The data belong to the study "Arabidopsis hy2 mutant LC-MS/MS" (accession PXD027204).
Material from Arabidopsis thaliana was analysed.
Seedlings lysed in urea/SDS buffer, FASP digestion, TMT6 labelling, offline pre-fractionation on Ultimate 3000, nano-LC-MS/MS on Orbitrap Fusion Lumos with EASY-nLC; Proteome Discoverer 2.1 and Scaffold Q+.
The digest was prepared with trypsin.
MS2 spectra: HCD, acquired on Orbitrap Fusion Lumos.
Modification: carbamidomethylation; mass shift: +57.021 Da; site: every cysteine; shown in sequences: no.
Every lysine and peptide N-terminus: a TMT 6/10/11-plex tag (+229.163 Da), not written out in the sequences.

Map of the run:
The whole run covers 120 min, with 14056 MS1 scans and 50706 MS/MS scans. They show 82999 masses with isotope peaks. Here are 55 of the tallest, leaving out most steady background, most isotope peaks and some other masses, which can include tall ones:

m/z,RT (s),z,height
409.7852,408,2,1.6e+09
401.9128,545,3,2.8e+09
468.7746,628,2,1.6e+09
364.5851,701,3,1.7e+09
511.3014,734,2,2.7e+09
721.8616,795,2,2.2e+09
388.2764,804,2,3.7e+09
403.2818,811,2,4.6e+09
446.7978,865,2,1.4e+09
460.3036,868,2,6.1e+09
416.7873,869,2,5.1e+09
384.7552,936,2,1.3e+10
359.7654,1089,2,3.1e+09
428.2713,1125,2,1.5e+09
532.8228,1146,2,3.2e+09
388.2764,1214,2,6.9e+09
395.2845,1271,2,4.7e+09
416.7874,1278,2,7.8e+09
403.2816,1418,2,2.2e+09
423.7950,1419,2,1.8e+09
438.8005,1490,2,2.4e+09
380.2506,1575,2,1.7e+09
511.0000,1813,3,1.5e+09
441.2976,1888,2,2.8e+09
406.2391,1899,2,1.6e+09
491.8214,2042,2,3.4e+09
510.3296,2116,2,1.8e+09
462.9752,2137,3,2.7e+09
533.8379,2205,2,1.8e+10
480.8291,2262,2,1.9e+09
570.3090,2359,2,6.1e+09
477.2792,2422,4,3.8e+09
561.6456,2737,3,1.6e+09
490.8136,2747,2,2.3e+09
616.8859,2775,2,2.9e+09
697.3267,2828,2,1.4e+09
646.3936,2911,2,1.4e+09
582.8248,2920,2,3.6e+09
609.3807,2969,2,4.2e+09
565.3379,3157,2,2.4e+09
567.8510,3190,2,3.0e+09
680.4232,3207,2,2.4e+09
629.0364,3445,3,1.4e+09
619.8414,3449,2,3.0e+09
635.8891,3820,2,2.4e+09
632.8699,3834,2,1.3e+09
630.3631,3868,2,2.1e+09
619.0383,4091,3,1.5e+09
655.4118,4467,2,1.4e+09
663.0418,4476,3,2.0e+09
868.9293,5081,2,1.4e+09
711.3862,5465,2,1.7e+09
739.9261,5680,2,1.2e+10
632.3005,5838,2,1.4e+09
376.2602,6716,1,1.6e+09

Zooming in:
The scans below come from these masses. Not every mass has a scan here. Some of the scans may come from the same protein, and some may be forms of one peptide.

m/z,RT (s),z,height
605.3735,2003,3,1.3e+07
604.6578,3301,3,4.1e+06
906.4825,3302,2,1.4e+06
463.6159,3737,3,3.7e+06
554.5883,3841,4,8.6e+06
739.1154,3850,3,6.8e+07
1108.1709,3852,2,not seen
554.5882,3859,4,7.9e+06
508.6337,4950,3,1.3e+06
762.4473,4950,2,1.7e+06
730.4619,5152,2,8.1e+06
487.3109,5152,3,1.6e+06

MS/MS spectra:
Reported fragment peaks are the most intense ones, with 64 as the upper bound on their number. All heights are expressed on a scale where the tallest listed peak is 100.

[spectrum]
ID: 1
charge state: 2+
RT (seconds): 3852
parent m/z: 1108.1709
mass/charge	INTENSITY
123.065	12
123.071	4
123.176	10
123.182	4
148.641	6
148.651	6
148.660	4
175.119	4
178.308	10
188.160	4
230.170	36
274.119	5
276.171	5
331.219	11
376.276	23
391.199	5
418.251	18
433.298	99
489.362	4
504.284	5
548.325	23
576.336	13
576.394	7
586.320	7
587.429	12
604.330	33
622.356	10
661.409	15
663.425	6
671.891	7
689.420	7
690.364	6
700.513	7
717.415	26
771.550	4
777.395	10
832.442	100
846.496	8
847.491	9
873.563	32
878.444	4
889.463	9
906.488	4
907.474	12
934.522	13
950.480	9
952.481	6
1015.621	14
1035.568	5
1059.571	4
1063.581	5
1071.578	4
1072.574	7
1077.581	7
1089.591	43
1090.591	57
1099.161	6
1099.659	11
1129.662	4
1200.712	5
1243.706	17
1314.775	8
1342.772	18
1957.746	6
Sequences that fit:
- KLAEDNNVPLSSIK - near certain
From: Dihydrolipoyllysine-residue acetyltransferase component 2 of pyruvate dehydrogenase complex, mitochondrial (At3g13930, Q8RWN9)
Fragment assignments:
* 230.170 = intact tag
* 873.563 = y6+
* 376.276 = y1+
* 1342.772 = b8+
* 1243.706 = b7+
* 1015.621 = b5+
* 587.429 = b1+
* 1099.659 = precursor-NH3++
* 622.356 = b7++
* 1314.775 = a8+
* 671.891 = b8++
* 576.394 = y3+
* 700.513 = b2+
* 1099.161 = precursor-H2O++
* 663.425 = y4+
* 1200.712 = y9+
* 1129.662 = b6+
* 771.550 = b3+
* 489.362 = y2+

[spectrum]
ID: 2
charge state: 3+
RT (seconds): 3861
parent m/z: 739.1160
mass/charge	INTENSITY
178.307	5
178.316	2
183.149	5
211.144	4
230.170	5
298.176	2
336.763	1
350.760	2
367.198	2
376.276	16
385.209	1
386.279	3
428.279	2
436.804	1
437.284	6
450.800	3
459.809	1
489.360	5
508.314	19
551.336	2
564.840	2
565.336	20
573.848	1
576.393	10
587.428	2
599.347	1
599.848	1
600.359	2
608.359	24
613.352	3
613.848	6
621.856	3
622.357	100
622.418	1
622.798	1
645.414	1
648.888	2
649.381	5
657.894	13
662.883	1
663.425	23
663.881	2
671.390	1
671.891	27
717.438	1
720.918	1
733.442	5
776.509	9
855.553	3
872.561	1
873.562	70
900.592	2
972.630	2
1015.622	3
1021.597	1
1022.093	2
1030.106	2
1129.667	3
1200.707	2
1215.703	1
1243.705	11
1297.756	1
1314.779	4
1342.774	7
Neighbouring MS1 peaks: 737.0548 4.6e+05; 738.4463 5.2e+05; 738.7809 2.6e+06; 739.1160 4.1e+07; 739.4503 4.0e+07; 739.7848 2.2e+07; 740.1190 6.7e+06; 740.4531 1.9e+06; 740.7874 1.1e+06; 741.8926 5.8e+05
Same neutral mass as scan 1, in a different charge state and at about the same time. Recurring here: scan 1's b8+, b8++, y1+, y2+, y3+, y4+, y6+ and y9+.
Sequences that fit:
- KLAEDNNVPLSSIK - near certain
From: Dihydrolipoyllysine-residue acetyltransferase component 2 of pyruvate dehydrogenase complex, mitochondrial (At3g13930, Q8RWN9)
Fragment assignments:
* 622.357 = b7++
* 873.562 = y6+
* 671.891 = b8++
* 663.425 = y4+
* 565.336 = b6++
* 508.314 = b5++
* 376.276 = y1+
* 1243.705 = b7+
* 576.393 = y3+
* 776.509 = y5+
* 1342.774 = b8+
* 437.284 = y6++
* 613.848 = b7-NH3++
* 183.149 = int(PL-CO)
* 733.442 = precursor-NH3+++
* 489.360 = y2+
* 230.170 = intact tag
* 1314.779 = a8+
* 211.144 = int(PL)
* 1015.622 = b5+
* 855.553 = y6-H2O+
* 1129.667 = b6+
* 450.800 = b4++
* 386.279 = b3++
* 613.352 = b7-H2O++
* 587.428 = b1+
* 900.592 = b4+
* 428.279 = y6-H2O++
* 972.630 = y7+
* 1200.707 = y9+
* 298.176 = int(PLS)
* 350.760 = b2++
* 662.883 = b8-H2O++
* 1215.703 = a7+
* 645.414 = y4-H2O+
* 385.209 = int(PLSS)

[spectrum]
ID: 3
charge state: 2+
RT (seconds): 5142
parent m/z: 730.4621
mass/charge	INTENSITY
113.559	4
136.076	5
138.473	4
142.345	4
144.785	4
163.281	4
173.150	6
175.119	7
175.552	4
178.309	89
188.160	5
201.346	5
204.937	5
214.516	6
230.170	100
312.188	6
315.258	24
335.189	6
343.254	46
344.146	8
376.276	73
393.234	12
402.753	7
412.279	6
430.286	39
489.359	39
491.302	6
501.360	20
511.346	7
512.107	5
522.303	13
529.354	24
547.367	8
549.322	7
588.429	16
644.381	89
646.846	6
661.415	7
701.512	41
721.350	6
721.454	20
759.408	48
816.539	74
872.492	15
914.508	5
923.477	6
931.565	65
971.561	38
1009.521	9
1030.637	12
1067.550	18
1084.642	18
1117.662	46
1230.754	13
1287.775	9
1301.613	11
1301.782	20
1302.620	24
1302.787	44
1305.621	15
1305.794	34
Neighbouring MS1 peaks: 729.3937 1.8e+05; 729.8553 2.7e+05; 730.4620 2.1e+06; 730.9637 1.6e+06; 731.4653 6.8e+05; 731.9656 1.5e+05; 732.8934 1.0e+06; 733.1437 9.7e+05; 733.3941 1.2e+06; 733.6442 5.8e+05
Sequences that fit:
- ISVN[Deamidated]DLVIK - near certain
From: Dihydrolipoyllysine-residue acetyltransferase component 2 of pyruvate dehydrogenase complex, mitochondrial (At3g13930, Q8RWN9)
Fragment assignments:
* 230.170 = intact tag
* 644.381 = b4+
* 816.539 = y5+
* 376.276 = y1+
* 931.565 = y6+
* 759.408 = b5+
* 343.254 = b1+
* 1117.662 = y8+
* 701.512 = y4+
* 489.359 = y2+
* 430.286 = b2+
* 971.561 = b7+
* 529.354 = b3+
* 315.258 = a1+
* 501.360 = a3+
* 721.454 = precursor-H2O++
* 1084.642 = b8+
* 588.429 = y3+
* 872.492 = b6+
* 1030.637 = y7+
* 344.146 = int(N[Deamidated]DL)
* 511.346 = b3-H2O+
* 412.279 = b2-H2O+

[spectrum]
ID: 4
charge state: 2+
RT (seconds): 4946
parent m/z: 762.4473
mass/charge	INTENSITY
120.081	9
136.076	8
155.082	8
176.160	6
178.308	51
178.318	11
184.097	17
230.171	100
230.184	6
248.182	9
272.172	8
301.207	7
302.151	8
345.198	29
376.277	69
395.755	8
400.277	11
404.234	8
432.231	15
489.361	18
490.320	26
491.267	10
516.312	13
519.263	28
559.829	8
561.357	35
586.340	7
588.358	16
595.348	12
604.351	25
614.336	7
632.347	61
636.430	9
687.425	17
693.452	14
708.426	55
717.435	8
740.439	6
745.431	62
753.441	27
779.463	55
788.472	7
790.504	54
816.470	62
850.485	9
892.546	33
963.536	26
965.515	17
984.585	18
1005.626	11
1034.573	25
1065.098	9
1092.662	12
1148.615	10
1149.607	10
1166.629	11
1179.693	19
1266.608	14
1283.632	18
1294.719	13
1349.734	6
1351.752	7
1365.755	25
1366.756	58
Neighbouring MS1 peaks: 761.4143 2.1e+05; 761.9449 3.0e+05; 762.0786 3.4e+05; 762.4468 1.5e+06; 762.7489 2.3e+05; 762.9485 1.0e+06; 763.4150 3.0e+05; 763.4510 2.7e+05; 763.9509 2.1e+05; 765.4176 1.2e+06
Sequences that fit:
- DSSLLAFANK - near certain
From: Mediator of RNA polymerase II transcription subunit 4 (MED4, Q9LZ00)
Fragment assignments:
* 230.171 = intact tag
* 376.277 = y1+
* 745.431 = b5+
* 816.470 = b6+
* 632.347 = b4+
* 708.426 = y4+
* 779.463 = y5+
* 561.357 = y3+
* 892.546 = y6+
* 345.198 = b1+
* 519.263 = b3+
* 753.441 = precursor-H2O++
* 963.536 = b7+
* 490.320 = y2+
* 604.351 = a4+
* 1034.573 = b8+
* 1179.693 = y9+
* 432.231 = b2+
* 1092.662 = y8+
* 1005.626 = y7+
* 1148.615 = b9+
* 491.267 = a3+
* 120.081 = imm F
* 717.435 = a5+
* 404.234 = a2+
* 788.472 = a6+
* 614.336 = b4-H2O+

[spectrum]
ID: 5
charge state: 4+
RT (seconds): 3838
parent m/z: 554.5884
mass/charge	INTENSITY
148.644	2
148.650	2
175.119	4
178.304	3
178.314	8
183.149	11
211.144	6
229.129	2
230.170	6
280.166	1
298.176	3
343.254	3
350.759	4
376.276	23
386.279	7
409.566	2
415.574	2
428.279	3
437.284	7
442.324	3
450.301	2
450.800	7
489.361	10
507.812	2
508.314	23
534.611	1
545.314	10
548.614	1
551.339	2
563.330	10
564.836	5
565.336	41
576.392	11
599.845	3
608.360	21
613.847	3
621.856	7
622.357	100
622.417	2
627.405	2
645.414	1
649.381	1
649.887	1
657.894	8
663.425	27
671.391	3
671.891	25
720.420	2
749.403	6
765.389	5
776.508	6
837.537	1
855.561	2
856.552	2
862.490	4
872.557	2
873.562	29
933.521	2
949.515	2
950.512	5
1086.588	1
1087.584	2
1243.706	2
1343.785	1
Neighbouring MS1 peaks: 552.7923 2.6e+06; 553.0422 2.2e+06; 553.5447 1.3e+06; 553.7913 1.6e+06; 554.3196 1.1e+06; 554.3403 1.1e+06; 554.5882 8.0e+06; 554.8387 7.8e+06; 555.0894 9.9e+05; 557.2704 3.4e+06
Same neutral mass as scan 2, in a different charge state and at about the same time. Recurring here: that scan's b8++, y1+, y2+, y3+, y4+, y5+, y6+ and y6++.
Sequences that fit:
- KLAEDNNVPLSSIK - near certain
From: Dihydrolipoyllysine-residue acetyltransferase component 2 of pyruvate dehydrogenase complex, mitochondrial (At3g13930, Q8RWN9)
Fragment assignments:
* 622.357 = b7++
* 565.336 = b6++
* 873.562 = y6+
* 663.425 = y4+
* 671.891 = b8++
* 508.314 = b5++
* 376.276 = y1+
* 183.149 = int(PL-CO)
* 576.392 = y3+
* 489.361 = y2+
* 437.284 = y6++
* 450.800 = b4++
* 386.279 = b3++
* 211.144 = int(PL)
* 776.508 = y5+
* 230.170 = intact tag
* 749.403 = y12-H2O++
* 350.759 = b2++
* 428.279 = y6-H2O++
* 613.847 = b7-NH3++
* 298.176 = int(PLS)
* 720.420 = b9++
* 1243.706 = b7+
* 280.166 = int(PLS-H2O)
* 645.414 = y4-H2O+

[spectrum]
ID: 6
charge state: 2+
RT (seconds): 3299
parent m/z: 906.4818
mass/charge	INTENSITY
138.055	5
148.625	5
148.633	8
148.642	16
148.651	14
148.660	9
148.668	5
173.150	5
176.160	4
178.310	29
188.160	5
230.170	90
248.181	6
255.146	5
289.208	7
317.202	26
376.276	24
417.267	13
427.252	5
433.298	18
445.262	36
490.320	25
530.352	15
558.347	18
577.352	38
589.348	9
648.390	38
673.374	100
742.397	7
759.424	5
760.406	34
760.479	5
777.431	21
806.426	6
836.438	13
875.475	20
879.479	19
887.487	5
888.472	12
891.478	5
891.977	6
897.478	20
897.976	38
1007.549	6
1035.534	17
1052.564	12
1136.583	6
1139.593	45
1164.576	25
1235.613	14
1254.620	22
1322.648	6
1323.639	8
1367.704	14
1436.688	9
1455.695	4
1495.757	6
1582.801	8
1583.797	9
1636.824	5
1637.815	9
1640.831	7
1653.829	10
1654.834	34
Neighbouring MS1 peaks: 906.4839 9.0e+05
Sequences that fit:
- SQLN[Deamidated]SFQEASGGK - near certain
From: Dihydrolipoyllysine-residue acetyltransferase component 2 of pyruvate dehydrogenase complex, mitochondrial (At3g13930, Q8RWN9)
Fragment assignments:
* 673.374 = b4+
* 230.170 = intact tag
* 1139.593 = y9+
* 648.390 = y5+
* 897.976 = precursor-NH3++
* 577.352 = y4+
* 445.262 = b2+
* 760.406 = b5+
* 317.202 = b1+
* 490.320 = y3+
* 1164.576 = b8+
* 376.276 = y1+
* 1254.620 = y10+
* 777.431 = y6+
* 897.478 = precursor-H2O++
* 558.347 = b3+
* 433.298 = y2+
* 1035.534 = b7+
* 530.352 = a3+
* 1235.613 = b9+
* 1367.704 = y11+
* 417.267 = a2+
* 888.472 = y7-NH3+
* 1052.564 = y8+
* 1436.688 = b12+
* 289.208 = a1+
* 742.397 = b5-H2O+
* 1495.757 = y12+
* 1136.583 = a8+
* 1322.648 = b10+
* 759.424 = y6-H2O+
* 887.487 = y7-H2O+
* 427.252 = b2-H2O+

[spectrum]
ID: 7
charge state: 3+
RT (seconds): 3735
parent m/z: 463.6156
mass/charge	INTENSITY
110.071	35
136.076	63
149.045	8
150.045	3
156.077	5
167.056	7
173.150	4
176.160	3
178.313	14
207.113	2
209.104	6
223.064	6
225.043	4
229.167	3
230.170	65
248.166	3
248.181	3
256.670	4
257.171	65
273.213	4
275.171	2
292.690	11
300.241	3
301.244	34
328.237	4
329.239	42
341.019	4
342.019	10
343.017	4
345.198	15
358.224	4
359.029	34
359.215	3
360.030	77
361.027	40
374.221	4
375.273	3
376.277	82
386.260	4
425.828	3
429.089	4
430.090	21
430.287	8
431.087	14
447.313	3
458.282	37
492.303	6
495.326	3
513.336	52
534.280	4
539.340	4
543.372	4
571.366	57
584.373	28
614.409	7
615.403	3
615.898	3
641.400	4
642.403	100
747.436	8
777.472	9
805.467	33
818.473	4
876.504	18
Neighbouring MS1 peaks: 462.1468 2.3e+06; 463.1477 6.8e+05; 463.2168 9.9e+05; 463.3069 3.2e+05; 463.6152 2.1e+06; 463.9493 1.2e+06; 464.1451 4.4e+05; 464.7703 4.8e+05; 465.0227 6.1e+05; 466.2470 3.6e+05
Sequences that fit:
- DILAYAHK - near certain
From: Mediator of RNA polymerase II transcription subunit 4 (MED4, Q9LZ00)
Fragment assignments:
* 642.403 = b4+
* 376.277 = y1+
* 257.171 = y2++
* 230.170 = intact tag
* 136.076 = imm Y
* 571.366 = b3+
* 513.336 = y2+
* 458.282 = b2+
* 110.071 = imm H
* 805.467 = b5+
* 584.373 = y3+
* 876.504 = b6+
* 345.198 = b1+
* 292.690 = y3++
* 777.472 = a5+
* 430.287 = a2+
* 747.436 = y4+
* 614.409 = a4+
* 209.104 = int(AH)
* 818.473 = y5+
* 374.221 = y4++
* 543.372 = a3+
* 495.326 = y2-H2O+

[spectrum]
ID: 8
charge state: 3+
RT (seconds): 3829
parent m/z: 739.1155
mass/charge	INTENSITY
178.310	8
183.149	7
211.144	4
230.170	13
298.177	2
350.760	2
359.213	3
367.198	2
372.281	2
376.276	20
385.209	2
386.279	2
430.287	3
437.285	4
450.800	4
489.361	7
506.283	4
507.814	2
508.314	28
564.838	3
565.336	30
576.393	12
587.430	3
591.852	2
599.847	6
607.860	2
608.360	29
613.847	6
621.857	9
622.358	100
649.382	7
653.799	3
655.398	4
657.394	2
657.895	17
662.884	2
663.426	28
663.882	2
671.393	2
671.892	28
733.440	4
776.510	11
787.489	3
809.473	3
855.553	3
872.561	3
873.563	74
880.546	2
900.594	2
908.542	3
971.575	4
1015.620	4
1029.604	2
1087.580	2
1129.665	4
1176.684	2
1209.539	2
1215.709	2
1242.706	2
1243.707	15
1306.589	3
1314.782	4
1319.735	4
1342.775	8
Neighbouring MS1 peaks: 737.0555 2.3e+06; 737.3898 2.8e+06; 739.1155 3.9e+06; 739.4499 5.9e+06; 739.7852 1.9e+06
Same neutral mass as scan 5, in a different charge state and at about the same time. Recurring here: that scan's b8++, y1+, y2+, y3+, y4+, y5+, y6+ and y6++.
Sequences that fit:
- KLAEDNNVPLSSIK - near certain
From: Dihydrolipoyllysine-residue acetyltransferase component 2 of pyruvate dehydrogenase complex, mitochondrial (At3g13930, Q8RWN9)
Fragment assignments:
* 622.358 = b7++
* 873.563 = y6+
* 565.336 = b6++
* 671.892 = b8++
* 663.426 = y4+
* 508.314 = b5++
* 376.276 = y1+
* 1243.707 = b7+
* 230.170 = intact tag
* 576.393 = y3+
* 776.510 = y5+
* 1342.775 = b8+
* 183.149 = int(PL-CO)
* 489.361 = y2+
* 613.847 = b7-NH3++
* 1314.782 = a8+
* 1015.620 = b5+
* 437.285 = y6++
* 1129.665 = b6+
* 733.440 = precursor-NH3+++
* 211.144 = int(PL)
* 450.800 = b4++
* 855.553 = y6-H2O+
* 587.430 = b1+
* 386.279 = b3++
* 1215.709 = a7+
* 350.760 = b2++
* 298.177 = int(PLS)
* 591.852 = y9-H2O++
* 662.884 = b8-H2O++
* 385.209 = int(PLSS)
* 900.594 = b4+

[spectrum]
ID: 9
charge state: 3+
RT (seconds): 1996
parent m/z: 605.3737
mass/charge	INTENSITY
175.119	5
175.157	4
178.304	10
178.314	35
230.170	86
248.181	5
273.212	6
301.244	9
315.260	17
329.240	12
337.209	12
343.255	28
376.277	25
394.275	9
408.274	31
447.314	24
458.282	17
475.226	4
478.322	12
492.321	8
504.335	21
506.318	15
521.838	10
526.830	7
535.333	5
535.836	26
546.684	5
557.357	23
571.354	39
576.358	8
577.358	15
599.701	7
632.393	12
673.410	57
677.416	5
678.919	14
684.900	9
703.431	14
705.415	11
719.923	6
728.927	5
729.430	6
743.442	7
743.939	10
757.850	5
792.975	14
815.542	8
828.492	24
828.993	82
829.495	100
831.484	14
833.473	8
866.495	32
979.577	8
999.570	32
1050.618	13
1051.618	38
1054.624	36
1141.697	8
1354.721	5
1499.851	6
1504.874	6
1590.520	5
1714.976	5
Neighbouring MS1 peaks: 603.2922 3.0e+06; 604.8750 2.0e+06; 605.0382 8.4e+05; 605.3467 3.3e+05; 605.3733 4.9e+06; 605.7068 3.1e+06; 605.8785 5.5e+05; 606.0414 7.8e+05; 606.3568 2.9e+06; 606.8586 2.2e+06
Sequences that fit:
- VEKPASAPEAK - near certain
From: Dihydrolipoyllysine-residue acetyltransferase component 2 of pyruvate dehydrogenase complex, mitochondrial (At3g13930, Q8RWN9)
Fragment assignments:
* 230.170 = intact tag
* 673.410 = y4+
* 571.354 = b7++
* 999.570 = y8+
* 408.274 = b3++
* 535.836 = b6++
* 376.277 = y1+
* 447.314 = y2+
* 458.282 = b2+
* 678.919 = y9++
* 831.484 = y6+
* 329.240 = b1+
* 337.209 = y4++
* 743.939 = y10++ M+1
* 301.244 = a1+
* 1141.697 = b7+
* 492.321 = b5++
* 815.542 = b3+
* 576.358 = y3+
* 599.701 = precursor-NH3+++
* 743.442 = y10++
* 526.830 = b6-H2O++
* 719.923 = b10++
Probably mixed in: IYAQGAK, charge 2, m/z 604.87; its peaks: y3+ 504.335, b2+ 506.318, b3+ 577.358, y4+ 632.393, y5+ 703.431, b4+ 705.415, b6+ 833.473, y6+ 866.495

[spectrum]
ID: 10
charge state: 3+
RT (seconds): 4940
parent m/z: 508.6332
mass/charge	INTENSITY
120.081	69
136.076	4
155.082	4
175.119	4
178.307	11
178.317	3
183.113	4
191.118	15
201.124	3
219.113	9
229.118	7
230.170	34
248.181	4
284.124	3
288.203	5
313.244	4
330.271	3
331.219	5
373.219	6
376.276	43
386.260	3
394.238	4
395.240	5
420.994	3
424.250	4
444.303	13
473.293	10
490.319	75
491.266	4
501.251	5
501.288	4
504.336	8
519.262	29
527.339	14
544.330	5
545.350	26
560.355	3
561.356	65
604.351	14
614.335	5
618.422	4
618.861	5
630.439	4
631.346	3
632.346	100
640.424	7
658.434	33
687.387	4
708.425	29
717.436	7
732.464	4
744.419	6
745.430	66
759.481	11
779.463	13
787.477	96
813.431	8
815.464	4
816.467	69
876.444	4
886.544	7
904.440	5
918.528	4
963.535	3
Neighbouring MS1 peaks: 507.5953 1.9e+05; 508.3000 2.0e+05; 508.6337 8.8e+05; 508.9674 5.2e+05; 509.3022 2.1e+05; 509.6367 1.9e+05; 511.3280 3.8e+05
The same neutral mass as scan 4, in a different charge state and at about the same time. Shared peaks include that scan's b5+, b6+, b7+, y1+, y2+, y3+, y4+ and y5+.
Sequences that fit:
- DSSLLAFANK - near certain
From: Mediator of RNA polymerase II transcription subunit 4 (MED4, Q9LZ00)
Fragment assignments:
* 632.346 = b4+
* 490.319 = y2+
* 816.467 = b6+
* 120.081 = imm F
* 745.430 = b5+
* 561.356 = y3+
* 376.276 = y1+
* 230.170 = intact tag
* 708.425 = y4+
* 519.262 = b3+
* 191.118 = int(AF-CO)
* 604.351 = a4+
* 779.463 = y5+
* 473.293 = y2-NH3+
* 219.113 = int(AF)
* 717.436 = a5+
* 544.330 = y3-NH3+
* 614.335 = b4-H2O+
* 501.251 = b3-H2O+
* 183.113 = int(SL-H2O)
* 491.266 = a3+
* 201.124 = int(SL)
* 963.535 = b7+

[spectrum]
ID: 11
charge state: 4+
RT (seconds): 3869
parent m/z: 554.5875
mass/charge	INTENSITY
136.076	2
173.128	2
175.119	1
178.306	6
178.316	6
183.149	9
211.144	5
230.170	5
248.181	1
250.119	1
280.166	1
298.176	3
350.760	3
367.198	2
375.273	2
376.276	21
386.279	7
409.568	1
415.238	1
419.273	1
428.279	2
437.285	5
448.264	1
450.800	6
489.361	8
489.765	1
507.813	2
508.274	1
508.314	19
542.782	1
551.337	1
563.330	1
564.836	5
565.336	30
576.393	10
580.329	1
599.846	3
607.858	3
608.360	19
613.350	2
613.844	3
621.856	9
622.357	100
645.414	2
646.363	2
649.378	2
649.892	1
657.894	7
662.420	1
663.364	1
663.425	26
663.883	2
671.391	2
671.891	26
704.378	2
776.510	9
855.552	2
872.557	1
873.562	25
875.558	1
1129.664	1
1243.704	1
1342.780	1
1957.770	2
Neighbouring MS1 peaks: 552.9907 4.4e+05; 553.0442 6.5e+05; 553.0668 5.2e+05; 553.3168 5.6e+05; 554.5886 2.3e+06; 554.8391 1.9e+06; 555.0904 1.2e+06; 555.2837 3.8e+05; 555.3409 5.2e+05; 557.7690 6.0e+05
The same precursor as scan 5. Shared peaks include scan 5's b8++, y1+, y2+, y3+, y4+, y5+, y6+ and y6++.
Sequences that fit:
- KLAEDNNVPLSSIK - near certain
From: Dihydrolipoyllysine-residue acetyltransferase component 2 of pyruvate dehydrogenase complex, mitochondrial (At3g13930, Q8RWN9)
Fragment assignments:
* 622.357 = b7++
* 565.336 = b6++
* 663.425 = y4+
* 671.891 = b8++
* 873.562 = y6+
* 376.276 = y1+
* 508.314 = b5++
* 576.393 = y3+
* 183.149 = int(PL-CO)
* 776.510 = y5+
* 489.361 = y2+
* 386.279 = b3++
* 450.800 = b4++
* 211.144 = int(PL)
* 437.285 = y6++
* 230.170 = intact tag
* 298.176 = int(PLS)
* 350.760 = b2++
* 613.844 = b7-NH3++
* 855.552 = y6-H2O+
* 645.414 = y4-H2O+
* 613.350 = b7-H2O++
* 428.279 = y6-H2O++
* 1129.664 = b6+
* 1342.780 = b8+
* 280.166 = int(PLS-H2O)
* 1243.704 = b7+

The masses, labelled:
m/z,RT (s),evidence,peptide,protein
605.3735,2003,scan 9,VEKPASAPEAK,At3g13930
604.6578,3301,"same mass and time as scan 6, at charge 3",SQLN[Deamidated]SFQEASGGK,At3g13930
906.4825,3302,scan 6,SQLN[Deamidated]SFQEASGGK,At3g13930
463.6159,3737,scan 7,DILAYAHK,MED4
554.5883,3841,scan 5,KLAEDNNVPLSSIK,At3g13930
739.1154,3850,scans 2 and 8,KLAEDNNVPLSSIK,At3g13930
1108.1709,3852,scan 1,KLAEDNNVPLSSIK,At3g13930
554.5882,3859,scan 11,KLAEDNNVPLSSIK,At3g13930
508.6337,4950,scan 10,DSSLLAFANK,MED4
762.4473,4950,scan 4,DSSLLAFANK,MED4
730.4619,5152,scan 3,ISVN[Deamidated]DLVIK,At3g13930
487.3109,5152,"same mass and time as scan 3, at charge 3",ISVN[Deamidated]DLVIK,At3g13930

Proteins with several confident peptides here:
- Scans 1, 2, 3, 5, 6, 8, 9 and 11: 4 peptides of Dihydrolipoyllysine-residue acetyltransferase component 2 of pyruvate dehydrogenase complex, mitochondrial (At3g13930, Q8RWN9). These scans cover residues 224-234, 255-268, 351-363 and 365-373 of its 539 residues.
- Scans 4, 7 and 10: 2 peptides of Mediator of RNA polymerase II transcription subunit 4 (MED4, Q9LZ00). These scans cover residues 183-192 and 244-251 of its 426 residues.